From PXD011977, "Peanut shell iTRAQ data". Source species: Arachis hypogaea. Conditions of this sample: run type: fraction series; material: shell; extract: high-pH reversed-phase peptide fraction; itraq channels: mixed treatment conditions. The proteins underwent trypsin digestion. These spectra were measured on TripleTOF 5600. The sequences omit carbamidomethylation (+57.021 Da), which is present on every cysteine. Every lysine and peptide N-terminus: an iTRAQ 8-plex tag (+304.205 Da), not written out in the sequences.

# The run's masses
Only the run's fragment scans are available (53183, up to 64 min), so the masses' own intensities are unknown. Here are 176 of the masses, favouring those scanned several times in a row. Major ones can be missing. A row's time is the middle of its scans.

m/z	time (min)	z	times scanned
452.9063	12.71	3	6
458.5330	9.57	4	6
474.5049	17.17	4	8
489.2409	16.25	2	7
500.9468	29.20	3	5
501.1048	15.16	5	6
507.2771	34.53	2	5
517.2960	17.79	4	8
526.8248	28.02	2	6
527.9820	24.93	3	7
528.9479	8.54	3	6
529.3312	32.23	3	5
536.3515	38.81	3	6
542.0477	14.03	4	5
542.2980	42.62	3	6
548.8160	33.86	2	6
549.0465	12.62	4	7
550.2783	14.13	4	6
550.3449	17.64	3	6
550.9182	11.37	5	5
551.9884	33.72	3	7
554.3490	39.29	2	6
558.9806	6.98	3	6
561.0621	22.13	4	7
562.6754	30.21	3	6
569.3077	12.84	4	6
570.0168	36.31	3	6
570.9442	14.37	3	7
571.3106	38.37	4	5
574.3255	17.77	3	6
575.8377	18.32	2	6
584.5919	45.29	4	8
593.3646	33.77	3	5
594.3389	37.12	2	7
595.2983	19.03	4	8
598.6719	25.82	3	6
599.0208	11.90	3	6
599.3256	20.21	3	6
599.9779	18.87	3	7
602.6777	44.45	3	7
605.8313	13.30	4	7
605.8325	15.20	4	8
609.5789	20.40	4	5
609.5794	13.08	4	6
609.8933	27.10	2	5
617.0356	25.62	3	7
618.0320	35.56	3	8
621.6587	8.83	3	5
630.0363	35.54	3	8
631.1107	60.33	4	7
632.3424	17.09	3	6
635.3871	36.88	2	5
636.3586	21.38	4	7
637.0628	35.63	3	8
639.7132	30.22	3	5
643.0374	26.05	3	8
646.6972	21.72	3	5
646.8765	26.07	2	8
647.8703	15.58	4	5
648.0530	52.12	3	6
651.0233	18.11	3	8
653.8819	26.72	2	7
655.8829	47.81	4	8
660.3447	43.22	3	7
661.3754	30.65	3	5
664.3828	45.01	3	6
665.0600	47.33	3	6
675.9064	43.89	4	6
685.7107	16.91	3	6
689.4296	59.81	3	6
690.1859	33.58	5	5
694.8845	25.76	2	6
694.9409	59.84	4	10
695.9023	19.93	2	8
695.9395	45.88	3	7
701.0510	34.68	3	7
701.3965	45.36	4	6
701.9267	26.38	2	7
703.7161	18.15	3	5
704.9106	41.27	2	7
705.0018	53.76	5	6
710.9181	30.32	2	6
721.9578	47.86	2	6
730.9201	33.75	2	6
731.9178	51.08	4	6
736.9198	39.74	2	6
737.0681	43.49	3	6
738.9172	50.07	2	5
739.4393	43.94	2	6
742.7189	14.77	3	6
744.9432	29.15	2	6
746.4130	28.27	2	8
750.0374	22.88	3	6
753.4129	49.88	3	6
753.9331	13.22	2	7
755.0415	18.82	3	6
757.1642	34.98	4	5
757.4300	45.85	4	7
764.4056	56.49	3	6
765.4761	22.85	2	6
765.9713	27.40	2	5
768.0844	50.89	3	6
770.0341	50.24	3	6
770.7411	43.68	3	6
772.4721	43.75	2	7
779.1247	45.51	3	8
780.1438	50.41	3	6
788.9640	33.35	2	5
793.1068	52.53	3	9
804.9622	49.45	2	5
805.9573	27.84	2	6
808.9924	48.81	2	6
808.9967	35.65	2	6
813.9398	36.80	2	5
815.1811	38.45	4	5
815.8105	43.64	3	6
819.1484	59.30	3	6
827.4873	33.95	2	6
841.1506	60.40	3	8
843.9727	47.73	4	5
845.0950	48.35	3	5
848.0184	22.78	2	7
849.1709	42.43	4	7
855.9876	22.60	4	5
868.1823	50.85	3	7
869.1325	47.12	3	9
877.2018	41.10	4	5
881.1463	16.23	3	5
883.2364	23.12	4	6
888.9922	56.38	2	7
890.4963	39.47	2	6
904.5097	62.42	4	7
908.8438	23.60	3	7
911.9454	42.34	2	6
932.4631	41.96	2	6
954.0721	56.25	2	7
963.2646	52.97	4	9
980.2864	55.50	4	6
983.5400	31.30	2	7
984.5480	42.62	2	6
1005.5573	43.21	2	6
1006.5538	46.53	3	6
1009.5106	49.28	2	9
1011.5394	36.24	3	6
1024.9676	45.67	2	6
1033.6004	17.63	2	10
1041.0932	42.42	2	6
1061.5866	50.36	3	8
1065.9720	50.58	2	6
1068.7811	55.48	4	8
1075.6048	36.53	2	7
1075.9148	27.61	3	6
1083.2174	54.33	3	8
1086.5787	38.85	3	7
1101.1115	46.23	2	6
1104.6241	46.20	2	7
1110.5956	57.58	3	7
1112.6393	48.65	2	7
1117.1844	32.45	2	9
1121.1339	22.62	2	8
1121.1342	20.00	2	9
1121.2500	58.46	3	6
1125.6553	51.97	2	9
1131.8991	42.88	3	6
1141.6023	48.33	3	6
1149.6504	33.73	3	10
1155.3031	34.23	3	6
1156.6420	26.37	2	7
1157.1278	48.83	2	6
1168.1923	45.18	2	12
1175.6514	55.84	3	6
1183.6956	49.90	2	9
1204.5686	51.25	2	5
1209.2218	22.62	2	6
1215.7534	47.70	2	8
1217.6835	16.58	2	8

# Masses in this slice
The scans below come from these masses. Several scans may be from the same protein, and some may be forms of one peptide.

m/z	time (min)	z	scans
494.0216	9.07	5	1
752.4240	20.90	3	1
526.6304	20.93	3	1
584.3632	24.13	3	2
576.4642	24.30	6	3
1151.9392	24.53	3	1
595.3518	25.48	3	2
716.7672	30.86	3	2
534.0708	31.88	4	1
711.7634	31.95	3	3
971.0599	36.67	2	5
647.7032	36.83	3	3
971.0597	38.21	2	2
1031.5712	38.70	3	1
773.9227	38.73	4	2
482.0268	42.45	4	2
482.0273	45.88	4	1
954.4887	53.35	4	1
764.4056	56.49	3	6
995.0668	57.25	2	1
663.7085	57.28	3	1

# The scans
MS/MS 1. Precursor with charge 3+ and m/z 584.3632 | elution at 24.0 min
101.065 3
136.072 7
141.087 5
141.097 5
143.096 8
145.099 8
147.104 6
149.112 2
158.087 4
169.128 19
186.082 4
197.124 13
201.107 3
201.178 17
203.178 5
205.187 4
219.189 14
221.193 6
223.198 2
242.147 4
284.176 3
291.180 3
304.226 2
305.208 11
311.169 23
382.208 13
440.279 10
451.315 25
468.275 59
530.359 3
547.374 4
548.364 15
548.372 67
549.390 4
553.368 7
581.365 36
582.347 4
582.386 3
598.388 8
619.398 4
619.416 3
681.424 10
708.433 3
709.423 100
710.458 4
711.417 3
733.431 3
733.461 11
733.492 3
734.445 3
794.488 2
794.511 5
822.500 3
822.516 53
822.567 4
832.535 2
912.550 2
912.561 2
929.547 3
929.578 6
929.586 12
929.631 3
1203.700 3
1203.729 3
Labelled peaks:
m/z 451.315: y1 +K
m/z 548.372: y2 +P
m/z 619.416: y3 +A
m/z 733.461: y4 +N
m/z 832.535: y5 +V
m/z 929.578: y6 +P
m/z 468.275: b1 +Y
m/z 581.365: b2 +L
m/z 709.423: b3 +Q
m/z 822.500: b4 +I
m/z 1203.700: b8
m/z 530.359: y2-H2O
m/z 912.550: y6-NH3
m/z 440.279: a1
m/z 553.368: a2
m/z 681.424: a3
m/z 794.511: a4
m/z 382.208: internal-PVNA
Potential peptides: {"YLQIPVNAPK": 0.70, "YLQLPVNAPK": 0.30}
Source protein: Catalase (Ahy_A08g037744, A0A445BRP0)

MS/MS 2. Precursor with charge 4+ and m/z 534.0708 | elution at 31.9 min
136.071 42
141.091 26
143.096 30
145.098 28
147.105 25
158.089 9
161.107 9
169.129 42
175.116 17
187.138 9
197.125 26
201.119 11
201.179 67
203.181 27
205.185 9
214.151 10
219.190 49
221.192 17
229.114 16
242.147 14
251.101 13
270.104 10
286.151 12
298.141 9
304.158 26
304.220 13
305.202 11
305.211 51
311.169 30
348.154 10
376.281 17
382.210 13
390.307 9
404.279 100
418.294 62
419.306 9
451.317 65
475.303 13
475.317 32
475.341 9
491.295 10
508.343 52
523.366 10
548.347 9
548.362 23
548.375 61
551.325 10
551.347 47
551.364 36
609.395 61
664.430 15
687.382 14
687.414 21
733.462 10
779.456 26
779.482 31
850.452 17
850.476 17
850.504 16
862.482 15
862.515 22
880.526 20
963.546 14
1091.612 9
Labelled peaks:
m/z 451.317: y1 +K
m/z 548.375: y2 +P
m/z 733.462: y4 +NA
m/z 418.294: b1 +L
m/z 475.317: b2 +G
m/z 850.452: b5 +PN(+0.98)Y
m/z 963.546: b6 +L
m/z 1091.612: b7 +Q
m/z 390.307: a1
m/z 305.211: tag ion
Potential peptides: {"LGPN(+0.98)YLQIPVNAPK": 0.70, "LGPN(+0.98)YLQLPVNAPK": 0.30}
Source protein: Catalase (Ahy_A08g037744, A0A445BRP0)

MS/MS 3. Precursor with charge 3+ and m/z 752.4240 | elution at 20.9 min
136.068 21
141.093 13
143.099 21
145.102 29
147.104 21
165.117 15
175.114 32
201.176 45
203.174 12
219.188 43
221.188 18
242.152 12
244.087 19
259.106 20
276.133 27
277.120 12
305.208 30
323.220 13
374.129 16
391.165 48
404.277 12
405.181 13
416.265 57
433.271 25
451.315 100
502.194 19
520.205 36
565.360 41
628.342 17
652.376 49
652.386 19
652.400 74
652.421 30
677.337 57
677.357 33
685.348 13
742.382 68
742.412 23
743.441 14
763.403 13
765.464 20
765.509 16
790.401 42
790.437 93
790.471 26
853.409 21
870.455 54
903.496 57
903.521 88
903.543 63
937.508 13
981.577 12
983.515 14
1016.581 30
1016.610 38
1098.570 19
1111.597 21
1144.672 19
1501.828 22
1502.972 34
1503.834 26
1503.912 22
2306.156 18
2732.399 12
Labelled peaks:
m/z 451.315: y1 +K
m/z 565.360: y2 +N
m/z 652.400: y3 +S
m/z 765.464: y4 +I
m/z 1111.597: y8
m/z 433.271: b1 +Q
m/z 677.337: b3 +ED
m/z 790.437: b4 +L
m/z 903.521: b5 +I
m/z 1016.581: b6 +L
m/z 1144.672: b7 +Q
Potential peptides: {"QEDLILQGDSSISNK": 0.99}
Source protein: Legume lectin domain-containing protein (Ahy_A07g036498, A0A445CGD5)

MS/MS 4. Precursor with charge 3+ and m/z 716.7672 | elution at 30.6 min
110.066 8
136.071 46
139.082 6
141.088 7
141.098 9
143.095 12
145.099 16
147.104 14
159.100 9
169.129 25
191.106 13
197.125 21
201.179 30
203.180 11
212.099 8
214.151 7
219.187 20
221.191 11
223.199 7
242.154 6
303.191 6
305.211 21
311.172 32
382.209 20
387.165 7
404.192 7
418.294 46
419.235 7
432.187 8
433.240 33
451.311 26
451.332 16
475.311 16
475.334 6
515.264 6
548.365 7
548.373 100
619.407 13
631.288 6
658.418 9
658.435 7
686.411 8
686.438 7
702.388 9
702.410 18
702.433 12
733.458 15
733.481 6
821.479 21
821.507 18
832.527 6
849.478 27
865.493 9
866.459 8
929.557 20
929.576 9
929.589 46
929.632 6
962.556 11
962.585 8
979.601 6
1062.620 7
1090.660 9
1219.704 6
Labelled peaks: nothing assigned
Potential peptides: none found

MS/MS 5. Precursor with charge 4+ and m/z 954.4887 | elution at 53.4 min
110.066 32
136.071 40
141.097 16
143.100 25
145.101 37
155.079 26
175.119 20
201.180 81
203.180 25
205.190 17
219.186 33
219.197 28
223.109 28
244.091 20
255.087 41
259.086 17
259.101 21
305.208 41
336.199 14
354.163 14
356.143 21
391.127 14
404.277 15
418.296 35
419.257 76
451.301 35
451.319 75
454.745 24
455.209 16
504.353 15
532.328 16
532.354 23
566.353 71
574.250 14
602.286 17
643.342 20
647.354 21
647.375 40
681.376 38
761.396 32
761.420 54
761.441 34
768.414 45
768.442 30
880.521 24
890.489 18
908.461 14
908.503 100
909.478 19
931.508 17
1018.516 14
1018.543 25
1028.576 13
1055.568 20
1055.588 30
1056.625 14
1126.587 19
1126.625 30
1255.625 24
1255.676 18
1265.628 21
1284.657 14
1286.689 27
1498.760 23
Labelled peaks:
m/z 451.319: y1 +K
m/z 566.353: y2 +D
m/z 681.376: y3 +N(+0.98)
m/z 768.414: y4 +S
m/z 1018.516: y6 +SY
m/z 643.342: y9(2+) +PGI
m/z 419.257: b1 +N
m/z 532.354: b2 +I
m/z 647.375: b3 +D
m/z 761.420: b4 +N
m/z 908.503: b5 +F
m/z 1055.568: b6 +F
m/z 1126.587: b7 +A
m/z 1255.625: b8 +E
m/z 1498.760: b10 +NE
m/z 1265.628: b19(2+)
m/z 890.489: b5-H2O
m/z 504.353: a2
m/z 356.143: internal-SMH
Potential peptides: {"NIDNFFAENEM(+15.99)LAFSMHVVPGISYSN(+0.98)DK": 0.35, "NIDNFFAENEMLAFSM(+15.99)HVVPGISYSN(+0.98)DK": 0.35, "NIDNFFAENEMLAFSMH(+15.99)VVPGISYSN(+0.98)DK": 0.10}
Source protein: Catalase (Ahy_A08g037744, A0A445BRP0)

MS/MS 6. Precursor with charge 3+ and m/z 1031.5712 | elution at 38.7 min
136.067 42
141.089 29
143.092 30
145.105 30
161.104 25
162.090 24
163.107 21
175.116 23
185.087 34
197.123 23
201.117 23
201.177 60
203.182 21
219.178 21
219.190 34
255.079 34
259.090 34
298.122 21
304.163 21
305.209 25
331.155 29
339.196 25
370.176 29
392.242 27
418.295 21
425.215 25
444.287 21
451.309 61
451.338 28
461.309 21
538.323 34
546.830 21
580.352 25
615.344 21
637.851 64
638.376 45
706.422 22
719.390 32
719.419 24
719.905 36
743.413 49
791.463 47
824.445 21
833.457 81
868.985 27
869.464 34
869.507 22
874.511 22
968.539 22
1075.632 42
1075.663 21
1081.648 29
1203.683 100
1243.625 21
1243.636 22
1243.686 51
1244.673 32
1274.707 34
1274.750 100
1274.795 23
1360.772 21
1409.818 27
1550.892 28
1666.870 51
Labelled peaks:
m/z 580.352: y2 +EK
m/z 743.413: y3 +Y
m/z 1243.625: y8
m/z 461.309: b1 +R
m/z 1075.632: b6
m/z 538.323: b6(2+)
m/z 1203.683: b7 +Q
m/z 1274.707: b8 +A
m/z 637.851: b8(2+)
m/z 719.390: b9(2+) +Y
m/z 1550.892: b10 +L
m/z 833.457: b11(2+) +D
m/z 824.445: b11-H2O(2+)
m/z 305.209: tag ion
Potential peptides: {"RPLQFEQAYLDALPSANMYEK": 0.99}
Source protein: peptidylprolyl isomerase (Ahy_A01g004005, A0A445EUW6)

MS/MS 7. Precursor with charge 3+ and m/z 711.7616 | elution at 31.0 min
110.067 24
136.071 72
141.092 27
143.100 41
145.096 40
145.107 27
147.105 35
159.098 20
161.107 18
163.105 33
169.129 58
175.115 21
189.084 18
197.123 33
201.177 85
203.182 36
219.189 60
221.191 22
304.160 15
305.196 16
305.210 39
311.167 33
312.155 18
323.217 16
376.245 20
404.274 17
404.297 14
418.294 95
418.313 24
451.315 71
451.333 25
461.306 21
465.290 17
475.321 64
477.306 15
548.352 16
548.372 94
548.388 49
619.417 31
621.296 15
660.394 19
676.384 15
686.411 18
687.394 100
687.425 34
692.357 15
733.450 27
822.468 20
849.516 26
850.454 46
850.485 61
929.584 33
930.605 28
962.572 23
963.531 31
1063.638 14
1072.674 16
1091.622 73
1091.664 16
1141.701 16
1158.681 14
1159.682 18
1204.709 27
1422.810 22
Labelled peaks:
m/z 451.315: y1 +K
m/z 548.372: y2 +P
m/z 619.417: y3 +A
m/z 733.450: y4 +N
m/z 929.584: y6 +PV
m/z 465.290: y6(2+)
m/z 418.294: b1 +L
m/z 475.321: b2 +G
m/z 687.394: b4 +PN(+0.98)
m/z 850.454: b5 +Y
m/z 963.531: b6 +L
m/z 1091.622: b7 +Q
m/z 1204.709: b8 +L
m/z 822.468: a5
Potential peptides: {"LGPN(+0.98)YLQLPVNAPK": 0.95}
Source protein: Catalase (Ahy_A08g037744, A0A445BRP0)

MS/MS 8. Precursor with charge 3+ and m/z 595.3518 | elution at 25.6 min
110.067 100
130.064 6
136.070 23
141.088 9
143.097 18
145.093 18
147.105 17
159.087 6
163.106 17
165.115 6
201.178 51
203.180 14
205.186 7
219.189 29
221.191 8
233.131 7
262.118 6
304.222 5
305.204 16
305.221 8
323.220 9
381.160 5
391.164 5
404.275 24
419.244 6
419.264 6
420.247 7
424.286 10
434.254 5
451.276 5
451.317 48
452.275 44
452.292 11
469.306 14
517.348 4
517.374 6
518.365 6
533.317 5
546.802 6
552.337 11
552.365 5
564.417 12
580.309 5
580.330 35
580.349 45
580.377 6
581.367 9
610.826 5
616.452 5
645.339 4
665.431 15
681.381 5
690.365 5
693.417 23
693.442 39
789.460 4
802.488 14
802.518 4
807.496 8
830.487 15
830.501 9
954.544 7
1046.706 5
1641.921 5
Labelled peaks:
m/z 451.317: y1 +K
m/z 693.442: y3 +EL
m/z 807.496: y4 +N
m/z 954.544: y5 +F
m/z 452.275: b1 +F
m/z 580.330: b2 +Q
m/z 693.417: b3 +L
m/z 830.487: b4 +H
m/z 610.826: b7(2+) +FNE
m/z 424.286: a1
m/z 552.337: a2
m/z 665.431: a3
m/z 802.488: a4
Potential peptides: {"FQLHFNELK": 0.99}
Source protein: Thioredoxin domain-containing protein (Ahy_B04g073353, A0A444ZQC8)

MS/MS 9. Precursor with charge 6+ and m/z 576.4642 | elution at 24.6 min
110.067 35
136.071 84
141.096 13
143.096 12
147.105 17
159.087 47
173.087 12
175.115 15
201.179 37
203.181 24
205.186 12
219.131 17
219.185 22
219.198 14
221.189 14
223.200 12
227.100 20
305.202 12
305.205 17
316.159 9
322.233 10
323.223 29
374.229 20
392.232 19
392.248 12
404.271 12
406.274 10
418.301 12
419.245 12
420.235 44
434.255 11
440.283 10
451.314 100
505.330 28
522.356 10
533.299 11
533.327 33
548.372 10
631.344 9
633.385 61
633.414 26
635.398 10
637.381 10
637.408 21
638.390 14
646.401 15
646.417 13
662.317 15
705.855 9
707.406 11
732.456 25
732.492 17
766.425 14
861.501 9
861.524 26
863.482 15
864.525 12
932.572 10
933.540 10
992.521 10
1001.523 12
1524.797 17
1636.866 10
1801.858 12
Labelled peaks:
m/z 451.314: y1 +K
m/z 637.408: y2 +W
m/z 766.425: y3 +E
m/z 863.482: y4 +P
m/z 418.301: b1 +I
m/z 633.385: b4 +GGT
m/z 1636.866: b13
Potential peptides: {"IGGTNHSHATQDLYDSIAAGNYPEWK": 0.90}
Source protein: Catalase (Ahy_A08g037744, A0A445BRP0)

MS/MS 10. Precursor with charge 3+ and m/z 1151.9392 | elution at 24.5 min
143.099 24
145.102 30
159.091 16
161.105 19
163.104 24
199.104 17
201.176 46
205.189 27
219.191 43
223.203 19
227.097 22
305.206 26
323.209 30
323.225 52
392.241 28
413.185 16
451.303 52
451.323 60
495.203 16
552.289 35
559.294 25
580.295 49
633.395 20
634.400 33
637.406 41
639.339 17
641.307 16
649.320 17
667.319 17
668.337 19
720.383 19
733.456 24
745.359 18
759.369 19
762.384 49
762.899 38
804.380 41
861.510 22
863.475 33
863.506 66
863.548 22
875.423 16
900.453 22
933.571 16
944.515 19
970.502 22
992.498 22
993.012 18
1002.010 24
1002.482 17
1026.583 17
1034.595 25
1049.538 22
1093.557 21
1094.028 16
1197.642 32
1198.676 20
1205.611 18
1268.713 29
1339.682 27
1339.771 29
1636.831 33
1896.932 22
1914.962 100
The same neutral mass as scan 9, in a different charge state and at about the same time. Shared peaks include that scan's b4, b13, y1 and y2.
Labelled peaks:
m/z 451.323: y1 +K
m/z 637.406: y2 +W
m/z 863.506: y4 +PE
m/z 1026.583: y5 +Y
m/z 1197.642: y7 +GN
m/z 1339.682: y9 +AA
m/z 633.395: b4
m/z 762.384: b12(2+)
m/z 1636.831: b13 +L
m/z 900.453: b14(2+) +Y
m/z 1914.962: b15 +D
m/z 1093.557: b18(2+) +SIA
m/z 1896.932: b15-H2O
m/z 992.498: b16-H2O(2+)
m/z 1049.538: b17-NH3(2+)
m/z 1205.611: b21-H2O(2+)
m/z 413.185: internal-PEW
m/z 159.091: W immonium
Potential peptides: {"IGGTNHSHATQDLYDSIAAGNYPEWK": 0.90}
Source protein: Catalase (Ahy_A08g037744, A0A445BRP0)

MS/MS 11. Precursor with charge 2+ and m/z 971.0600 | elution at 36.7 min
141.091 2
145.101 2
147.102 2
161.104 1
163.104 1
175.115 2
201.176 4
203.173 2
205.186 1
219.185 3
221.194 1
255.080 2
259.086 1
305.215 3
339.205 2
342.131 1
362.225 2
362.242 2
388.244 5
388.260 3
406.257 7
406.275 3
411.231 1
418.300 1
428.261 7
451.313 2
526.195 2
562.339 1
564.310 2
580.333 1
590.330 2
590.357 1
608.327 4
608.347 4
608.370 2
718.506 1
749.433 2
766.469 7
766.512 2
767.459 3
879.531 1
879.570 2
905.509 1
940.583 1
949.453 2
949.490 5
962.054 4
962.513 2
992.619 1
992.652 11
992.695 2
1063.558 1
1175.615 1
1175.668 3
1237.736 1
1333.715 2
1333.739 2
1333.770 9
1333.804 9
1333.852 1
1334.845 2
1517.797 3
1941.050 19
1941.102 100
Labelled peaks:
m/z 175.115: y1 +R
m/z 428.261: y4 +PVG
m/z 879.531: y8
m/z 992.619: y9 +I
m/z 1333.739: y12 +PED
m/z 406.257: b1 +T
m/z 608.327: b2 +W(+15.99)
m/z 949.453: b5 +PED
m/z 1175.615: b7 +IL
m/z 411.231: y4-NH3
m/z 749.433: y7-NH3
m/z 1517.797: y13-H2O
m/z 590.330: b2-H2O
m/z 580.333: a2
m/z 962.513: p-NH3(2+)
Potential peptides: {"TW(+15.99)PEDILPLQPVGR": 0.40}
Source protein: Catalase (Ahy_A08g037744, A0A445BRP0), if the peptide is right

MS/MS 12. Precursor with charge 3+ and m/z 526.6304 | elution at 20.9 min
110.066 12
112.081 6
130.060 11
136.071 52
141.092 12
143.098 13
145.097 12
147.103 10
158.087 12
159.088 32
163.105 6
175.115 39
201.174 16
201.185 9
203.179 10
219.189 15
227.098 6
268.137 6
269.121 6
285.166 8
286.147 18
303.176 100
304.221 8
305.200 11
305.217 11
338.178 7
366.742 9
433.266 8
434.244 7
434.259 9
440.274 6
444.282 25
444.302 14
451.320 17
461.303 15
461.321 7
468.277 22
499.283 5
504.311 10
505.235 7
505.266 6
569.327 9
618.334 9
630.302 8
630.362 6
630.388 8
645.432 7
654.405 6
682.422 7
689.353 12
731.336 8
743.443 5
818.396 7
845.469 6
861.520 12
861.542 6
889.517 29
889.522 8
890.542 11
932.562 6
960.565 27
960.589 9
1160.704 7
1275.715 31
Labelled peaks:
m/z 303.176: y2 +QR
m/z 505.235: y4 +SD
m/z 689.353: y6 +AL
m/z 818.396: y7 +E
m/z 461.321: b1 +R
m/z 889.522: b4 +WIE
m/z 960.565: b5 +A
m/z 1275.715: b8 +LSD
m/z 285.166: y2-H2O
m/z 286.147: y2-NH3
m/z 630.362: b2-NH3
m/z 743.443: b3-NH3
m/z 861.520: a4
m/z 932.562: a5
Potential peptides: {"RWIEALSDQR": 0.99}
Source protein: Catalase (Ahy_A08g037744, A0A445BRP0)

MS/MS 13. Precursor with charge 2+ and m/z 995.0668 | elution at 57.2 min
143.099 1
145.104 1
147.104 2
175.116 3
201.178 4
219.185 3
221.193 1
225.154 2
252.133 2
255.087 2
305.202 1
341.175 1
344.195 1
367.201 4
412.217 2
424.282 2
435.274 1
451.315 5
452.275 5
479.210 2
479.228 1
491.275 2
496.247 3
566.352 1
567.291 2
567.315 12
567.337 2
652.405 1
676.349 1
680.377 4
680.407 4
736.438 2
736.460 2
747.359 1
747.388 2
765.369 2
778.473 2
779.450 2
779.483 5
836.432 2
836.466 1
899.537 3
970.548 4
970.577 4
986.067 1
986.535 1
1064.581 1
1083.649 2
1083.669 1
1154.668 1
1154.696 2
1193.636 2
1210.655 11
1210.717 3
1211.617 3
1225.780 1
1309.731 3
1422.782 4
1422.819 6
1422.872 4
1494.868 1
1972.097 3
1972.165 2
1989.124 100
Labelled peaks:
m/z 175.116: y1 +R
m/z 435.274: y3 +FI
m/z 778.473: y6 +PVF
m/z 1210.655: y10
m/z 1309.731: y11 +V
m/z 1422.782: y12 +L
m/z 452.275: b1 +F
m/z 567.315: b2 +D
m/z 779.450: b4 +LV
m/z 836.466: b5 +G
m/z 1064.581: b7 +NN
m/z 1211.617: b8 +F
m/z 1193.636: b8-H2O
m/z 424.282: a1
m/z 652.405: a3
m/z 986.535: p-NH3(2+)
m/z 344.195: internal-FPV
Potential peptides: {"FDLVGNNFPVFFIR": 0.99}
Source protein: Catalase (Ahy_A08g037744, A0A445BRP0)

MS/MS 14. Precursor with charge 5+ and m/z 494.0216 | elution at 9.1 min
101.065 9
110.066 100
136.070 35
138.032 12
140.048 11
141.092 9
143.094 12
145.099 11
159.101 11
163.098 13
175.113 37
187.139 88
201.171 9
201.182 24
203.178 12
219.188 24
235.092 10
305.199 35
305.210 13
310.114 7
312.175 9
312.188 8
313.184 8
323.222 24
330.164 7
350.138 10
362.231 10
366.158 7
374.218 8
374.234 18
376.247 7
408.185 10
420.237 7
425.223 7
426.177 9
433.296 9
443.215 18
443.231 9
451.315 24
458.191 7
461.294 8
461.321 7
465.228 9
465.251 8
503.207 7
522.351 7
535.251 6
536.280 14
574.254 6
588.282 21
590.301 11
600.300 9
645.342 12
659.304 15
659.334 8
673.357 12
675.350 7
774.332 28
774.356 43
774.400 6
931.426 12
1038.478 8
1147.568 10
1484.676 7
Labelled peaks:
m/z 312.175: y2 +HR
m/z 443.215: y3 +M
m/z 465.251: b1 +C
m/z 536.280: b2 +A
m/z 1038.478: b6
m/z 588.282: b7(2+) +H
m/z 1484.676: b10 +HDG
m/z 645.342: a3
m/z 305.210: tag ion
Potential peptides: {"CAHHNNHHDGFMNFMHR": 0.90}
Source protein: Catalase (Ahy_A08g037744, A0A445BRP0)

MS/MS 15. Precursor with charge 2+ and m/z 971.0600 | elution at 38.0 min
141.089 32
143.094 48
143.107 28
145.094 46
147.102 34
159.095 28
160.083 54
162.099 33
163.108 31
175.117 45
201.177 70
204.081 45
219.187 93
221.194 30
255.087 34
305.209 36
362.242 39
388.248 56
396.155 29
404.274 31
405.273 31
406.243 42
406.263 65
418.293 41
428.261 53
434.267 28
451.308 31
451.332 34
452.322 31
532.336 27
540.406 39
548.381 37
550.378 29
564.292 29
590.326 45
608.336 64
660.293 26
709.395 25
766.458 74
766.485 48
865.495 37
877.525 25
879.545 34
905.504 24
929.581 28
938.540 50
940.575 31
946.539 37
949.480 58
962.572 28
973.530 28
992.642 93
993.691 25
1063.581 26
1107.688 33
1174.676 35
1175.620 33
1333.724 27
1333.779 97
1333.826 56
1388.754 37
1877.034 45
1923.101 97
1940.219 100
Labelled peaks:
m/z 175.117: y1 +R
m/z 428.261: y4 +PVG
m/z 766.458: y7 +PLQ
m/z 879.545: y8 +L
m/z 992.642: y9 +I
m/z 1333.724: y12 +PED
m/z 406.263: b1 +T
m/z 608.336: b2 +W(+15.99)
m/z 1175.620: b7
m/z 590.326: b2-H2O
Potential peptides: {"TW(+15.99)PEDILPLQPVGR": 0.90}
Source protein: Catalase (Ahy_A08g037744, A0A445BRP0)

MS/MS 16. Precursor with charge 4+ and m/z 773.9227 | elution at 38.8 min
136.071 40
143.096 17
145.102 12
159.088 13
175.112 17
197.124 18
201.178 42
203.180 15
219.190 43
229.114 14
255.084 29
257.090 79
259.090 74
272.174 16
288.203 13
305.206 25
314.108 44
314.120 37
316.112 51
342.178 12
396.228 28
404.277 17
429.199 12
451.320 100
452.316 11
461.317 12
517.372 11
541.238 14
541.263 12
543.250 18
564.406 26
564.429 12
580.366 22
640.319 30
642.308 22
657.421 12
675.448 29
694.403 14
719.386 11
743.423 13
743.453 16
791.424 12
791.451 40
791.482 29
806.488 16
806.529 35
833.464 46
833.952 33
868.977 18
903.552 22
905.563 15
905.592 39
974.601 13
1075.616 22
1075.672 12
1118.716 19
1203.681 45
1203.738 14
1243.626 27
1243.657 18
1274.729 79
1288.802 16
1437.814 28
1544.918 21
Same neutral mass as scan 6, at another charge and at about the same time. Shared peaks include scan 6's b6, b7, b8, b9(2+), b11(2+), y2, y3 and y8.
Labelled peaks:
m/z 451.320: y1 +K
m/z 580.366: y2 +E
m/z 743.423: y3 +Y
m/z 1243.626: y8
m/z 461.317: b1 +R
m/z 1075.616: b6
m/z 1203.681: b7 +Q
m/z 1274.729: b8 +A
m/z 719.386: b9(2+) +Y
m/z 833.464: b11(2+) +LD
m/z 868.977: b12(2+) +A
Potential peptides: {"RPLQFEQAYLDALPSANMYEK": 0.99}
Source protein: peptidylprolyl isomerase (Ahy_A01g004005, A0A445EUW6)

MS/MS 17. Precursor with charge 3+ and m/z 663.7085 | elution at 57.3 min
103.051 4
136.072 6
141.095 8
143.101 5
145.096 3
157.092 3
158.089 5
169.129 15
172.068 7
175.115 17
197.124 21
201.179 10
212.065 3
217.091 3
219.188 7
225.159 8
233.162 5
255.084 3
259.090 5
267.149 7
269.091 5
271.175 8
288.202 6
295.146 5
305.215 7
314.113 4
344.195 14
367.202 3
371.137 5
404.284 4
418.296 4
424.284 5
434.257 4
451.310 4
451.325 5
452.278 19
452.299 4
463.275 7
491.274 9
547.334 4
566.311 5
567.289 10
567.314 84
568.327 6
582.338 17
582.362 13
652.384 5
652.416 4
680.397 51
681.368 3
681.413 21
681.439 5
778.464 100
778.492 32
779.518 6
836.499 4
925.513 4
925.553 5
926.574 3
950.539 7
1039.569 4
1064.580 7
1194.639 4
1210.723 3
Same neutral mass as scan 13, at another charge and at about the same time. Shared peaks include that scan's b1, b2, b7 and y6.
Labelled peaks:
m/z 288.202: y2 +IR
m/z 582.338: y4 +FF
m/z 681.413: y5 +V
m/z 778.464: y6 +P
m/z 925.513: y7 +F
m/z 463.275: y7(2+)
m/z 1039.569: y8 +N
m/z 452.278: b1 +F
m/z 567.314: b2 +D
m/z 680.397: b3 +L
m/z 836.499: b5 +VG
m/z 950.539: b6 +N
m/z 1064.580: b7 +N
m/z 158.089: y1-NH3
m/z 271.175: y2-NH3
m/z 1194.639: b8-NH3
m/z 424.284: a1
m/z 267.149: internal-FF-CO
m/z 295.146: internal-FF
m/z 305.215: tag ion
Potential peptides: {"FDLVGNNFPVFFIR": 0.99}
Source protein: Catalase (Ahy_A08g037744, A0A445BRP0)

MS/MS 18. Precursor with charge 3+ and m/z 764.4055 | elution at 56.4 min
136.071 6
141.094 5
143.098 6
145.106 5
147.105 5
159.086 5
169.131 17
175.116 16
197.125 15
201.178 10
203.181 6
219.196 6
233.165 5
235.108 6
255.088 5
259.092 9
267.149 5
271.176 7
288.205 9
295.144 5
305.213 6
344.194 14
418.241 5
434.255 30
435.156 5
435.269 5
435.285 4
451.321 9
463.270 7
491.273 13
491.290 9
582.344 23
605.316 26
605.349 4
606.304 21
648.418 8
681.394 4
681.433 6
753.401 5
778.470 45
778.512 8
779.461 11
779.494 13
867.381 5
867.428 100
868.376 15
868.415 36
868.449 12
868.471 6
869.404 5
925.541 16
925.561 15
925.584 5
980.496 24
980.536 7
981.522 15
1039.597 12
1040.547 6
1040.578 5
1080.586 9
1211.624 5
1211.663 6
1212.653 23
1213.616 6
Labelled peaks:
m/z 175.116: y1 +R
m/z 434.255: b1 +E
m/z 491.273: b2 +G
m/z 605.316: b3 +N
m/z 980.496: b6 +FDL
m/z 305.213: tag ion
Potential peptides: {"EGNFDLVGNNFP(+15.99)VFFVR": 0.35, "GENESDEQGAIVTVRGGLR": 0.05}
Source protein: a variant or close relative of Catalase (Ahy_A08g037744, A0A445BRP0), if the peptide is right

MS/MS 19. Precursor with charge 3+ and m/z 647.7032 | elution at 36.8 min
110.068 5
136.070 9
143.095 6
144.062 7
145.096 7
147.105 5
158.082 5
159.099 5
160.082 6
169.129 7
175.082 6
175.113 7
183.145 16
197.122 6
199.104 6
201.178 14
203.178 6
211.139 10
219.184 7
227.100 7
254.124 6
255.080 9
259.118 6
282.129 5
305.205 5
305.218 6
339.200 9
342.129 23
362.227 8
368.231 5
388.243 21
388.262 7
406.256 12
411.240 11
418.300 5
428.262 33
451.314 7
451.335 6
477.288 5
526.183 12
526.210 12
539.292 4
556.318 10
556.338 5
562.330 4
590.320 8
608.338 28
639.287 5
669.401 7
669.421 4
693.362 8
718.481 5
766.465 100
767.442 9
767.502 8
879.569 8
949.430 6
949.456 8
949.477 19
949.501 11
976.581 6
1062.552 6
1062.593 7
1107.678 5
The same neutral mass as scan 15, at another charge. Recurring here: scan 15's b1, b2, y4 and y7.
Labelled peaks:
m/z 428.262: y4
m/z 556.318: y5 +Q
m/z 669.401: y6 +L
m/z 766.465: y7 +P
m/z 406.256: b1 +T
m/z 608.338: b2 +W(+15.99)
m/z 949.456: b5 +PED
m/z 1062.552: b6 +I
m/z 411.240: y4-NH3
m/z 539.292: y5-NH3
m/z 590.320: b2-H2O
m/z 339.200: internal-PLQ
m/z 342.129: internal-PED
Potential peptides: {"TW(+15.99)PEDILPLQPVGR": 0.75}
Source protein: Catalase (Ahy_A08g037744, A0A445BRP0), if the peptide is right

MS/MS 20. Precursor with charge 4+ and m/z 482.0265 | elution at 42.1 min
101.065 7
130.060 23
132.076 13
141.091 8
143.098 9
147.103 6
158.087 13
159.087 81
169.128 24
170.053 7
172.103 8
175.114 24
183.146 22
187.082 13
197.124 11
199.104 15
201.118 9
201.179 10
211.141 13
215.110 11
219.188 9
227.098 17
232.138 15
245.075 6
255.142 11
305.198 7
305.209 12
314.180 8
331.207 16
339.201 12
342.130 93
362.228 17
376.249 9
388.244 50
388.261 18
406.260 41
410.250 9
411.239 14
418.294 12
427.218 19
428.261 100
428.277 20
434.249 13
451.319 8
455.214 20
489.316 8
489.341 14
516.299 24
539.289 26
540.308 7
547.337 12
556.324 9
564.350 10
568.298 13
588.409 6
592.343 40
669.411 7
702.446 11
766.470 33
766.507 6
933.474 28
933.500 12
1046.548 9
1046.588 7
Against scan 15, the neutral mass is about 16.03 Da lighter. Shared peaks include that scan's b1, y4 and y7.
Labelled peaks:
m/z 232.138: y2 +GR
m/z 331.207: y3 +V
m/z 428.261: y4 +P
m/z 556.324: y5 +Q
m/z 669.411: y6 +L
m/z 766.470: y7 +P
m/z 406.260: b1 +T
m/z 592.343: b2 +W
m/z 933.474: b5 +PED
m/z 1046.548: b6 +I
m/z 215.110: y2-NH3
m/z 314.180: y3-NH3
m/z 410.250: y4-H2O
m/z 411.239: y4-NH3
m/z 539.289: y5-NH3
m/z 564.350: a2
m/z 339.201: internal-PLQ
m/z 342.130: internal-PED
m/z 455.214: internal-PEDI
m/z 568.298: internal-PEDIL
Potential peptides: {"TWPEDILPLQPVGR": 0.99}
Source protein: Catalase (Ahy_A08g037744, A0A445BRP0)

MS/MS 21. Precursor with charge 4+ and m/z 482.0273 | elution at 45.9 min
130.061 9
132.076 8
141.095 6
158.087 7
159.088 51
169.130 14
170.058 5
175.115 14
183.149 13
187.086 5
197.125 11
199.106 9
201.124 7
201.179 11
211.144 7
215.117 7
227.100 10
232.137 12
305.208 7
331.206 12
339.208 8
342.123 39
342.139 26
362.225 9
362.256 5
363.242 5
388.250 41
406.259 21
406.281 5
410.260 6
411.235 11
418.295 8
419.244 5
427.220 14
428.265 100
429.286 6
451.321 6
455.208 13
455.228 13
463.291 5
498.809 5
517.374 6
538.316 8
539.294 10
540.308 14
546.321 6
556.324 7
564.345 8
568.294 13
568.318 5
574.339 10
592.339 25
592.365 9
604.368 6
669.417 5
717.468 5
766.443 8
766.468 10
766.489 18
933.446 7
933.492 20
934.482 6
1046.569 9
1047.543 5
Same precursor as scan 20, but 4 min later. Recurring here: that scan's b1, b2, y2, y3, y4, y5, y6 and y7.
Labelled peaks:
m/z 232.137: y2 +GR
m/z 331.206: y3 +V
m/z 428.265: y4 +P
m/z 556.324: y5 +Q
m/z 669.417: y6 +L
m/z 766.468: y7 +P
m/z 406.259: b1 +T
m/z 592.339: b2 +W
m/z 933.446: b5 +PED
m/z 215.117: y2-NH3
m/z 411.235: y4-NH3
m/z 539.294: y5-NH3
m/z 574.339: b2-H2O
m/z 564.345: a2
m/z 568.294: internal-PEDIL
Potential peptides: {"TWPEDILPLQPVGR": 0.99}
Source protein: Catalase (Ahy_A08g037744, A0A445BRP0)

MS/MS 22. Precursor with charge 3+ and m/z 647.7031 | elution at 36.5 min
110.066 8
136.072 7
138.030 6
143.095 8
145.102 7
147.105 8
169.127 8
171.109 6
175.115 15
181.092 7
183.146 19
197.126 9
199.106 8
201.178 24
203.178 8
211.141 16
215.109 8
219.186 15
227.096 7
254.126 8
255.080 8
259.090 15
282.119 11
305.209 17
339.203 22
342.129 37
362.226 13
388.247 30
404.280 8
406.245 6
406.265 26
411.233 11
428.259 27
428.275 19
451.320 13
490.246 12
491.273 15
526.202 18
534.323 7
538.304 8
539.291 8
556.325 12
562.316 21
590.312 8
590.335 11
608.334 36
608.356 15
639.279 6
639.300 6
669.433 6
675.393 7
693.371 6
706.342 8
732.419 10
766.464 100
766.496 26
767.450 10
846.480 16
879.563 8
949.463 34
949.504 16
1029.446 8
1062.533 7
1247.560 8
The same neutral mass as scan 15, at another charge. The peaks in common include scan 15's b1, b2, y4, y7 and y8.
Labelled peaks:
m/z 428.259: y4
m/z 556.325: y5 +Q
m/z 766.464: y7 +PL
m/z 879.563: y8 +L
m/z 406.265: b1 +T
m/z 608.334: b2 +W(+15.99)
m/z 949.463: b5 +PED
m/z 1062.533: b6 +I
m/z 411.233: y4-NH3
m/z 539.291: y5-NH3
m/z 590.335: b2-H2O
m/z 339.203: internal-PLQ
Potential peptides: {"TW(+15.99)PEDILPLQPVGR": 0.75}
Source protein: Catalase (Ahy_A08g037744, A0A445BRP0), if the peptide is right

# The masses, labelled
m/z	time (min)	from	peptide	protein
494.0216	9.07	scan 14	CAHHNNHHDGFMNFMHR	Catalase (A0A445BRP0)
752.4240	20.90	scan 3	QEDLILQGDSSISNK	Legume lectin domain-containing protein (A0A445CGD5)
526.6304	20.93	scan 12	RWIEALSDQR	Catalase (A0A445BRP0)
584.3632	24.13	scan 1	YLQIPVNAPK (I or L uncertain)	Catalase (A0A445BRP0)
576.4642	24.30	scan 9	IGGTNHSHATQDLYDSIAAGNYPEWK	Catalase (A0A445BRP0)
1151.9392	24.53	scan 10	IGGTNHSHATQDLYDSIAAGNYPEWK	Catalase (A0A445BRP0)
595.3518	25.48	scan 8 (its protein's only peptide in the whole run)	FQLHFNELK	Thioredoxin domain-containing protein (A0A444ZQC8) (rests on one peptide)
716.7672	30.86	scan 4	unknown	-
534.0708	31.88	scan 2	LGPN(+0.98)YLQIPVNAPK (I or L uncertain)	Catalase (A0A445BRP0)
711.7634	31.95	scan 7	LGPN(+0.98)YLQLPVNAPK	Catalase (A0A445BRP0)
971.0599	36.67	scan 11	TW(+15.99)PEDILPLQPVGR (only a guess)	Catalase (A0A445BRP0), if the peptide is right
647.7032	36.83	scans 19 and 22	TW(+15.99)PEDILPLQPVGR (uncertain)	Catalase (A0A445BRP0), if the peptide is right
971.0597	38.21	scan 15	TW(+15.99)PEDILPLQPVGR	Catalase (A0A445BRP0)
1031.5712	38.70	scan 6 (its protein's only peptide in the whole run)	RPLQFEQAYLDALPSANMYEK	peptidylprolyl isomerase (A0A445EUW6) (rests on one peptide)
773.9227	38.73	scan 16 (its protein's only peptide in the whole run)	RPLQFEQAYLDALPSANMYEK	peptidylprolyl isomerase (A0A445EUW6) (rests on one peptide)
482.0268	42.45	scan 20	TWPEDILPLQPVGR	Catalase (A0A445BRP0)
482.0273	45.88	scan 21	TWPEDILPLQPVGR	Catalase (A0A445BRP0)
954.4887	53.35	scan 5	NIDNFFAENEM(+15.99)LAFSMHVVPGISYSN(+0.98)DK (site uncertain)	Catalase (A0A445BRP0)
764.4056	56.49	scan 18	EGNFDLVGNNFP(+15.99)VFFVR (only a guess)	a variant or close relative of Catalase (A0A445BRP0), if the peptide is right
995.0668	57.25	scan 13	FDLVGNNFPVFFIR	Catalase (A0A445BRP0)
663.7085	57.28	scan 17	FDLVGNNFPVFFIR	Catalase (A0A445BRP0)

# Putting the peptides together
- Scans 1, 2, 5, 7, 9, 10, 12, 13, 14, 15, 17, 20 and 21: 9 peptides of Catalase (Ahy_A08g037744, A0A445BRP0). These scans cover residues 133-146, 243-268, 292-305, 311-338, 355-385 and 448-457 of its 491 residues. Scans 11, 18, 19 and 22 may belong here too.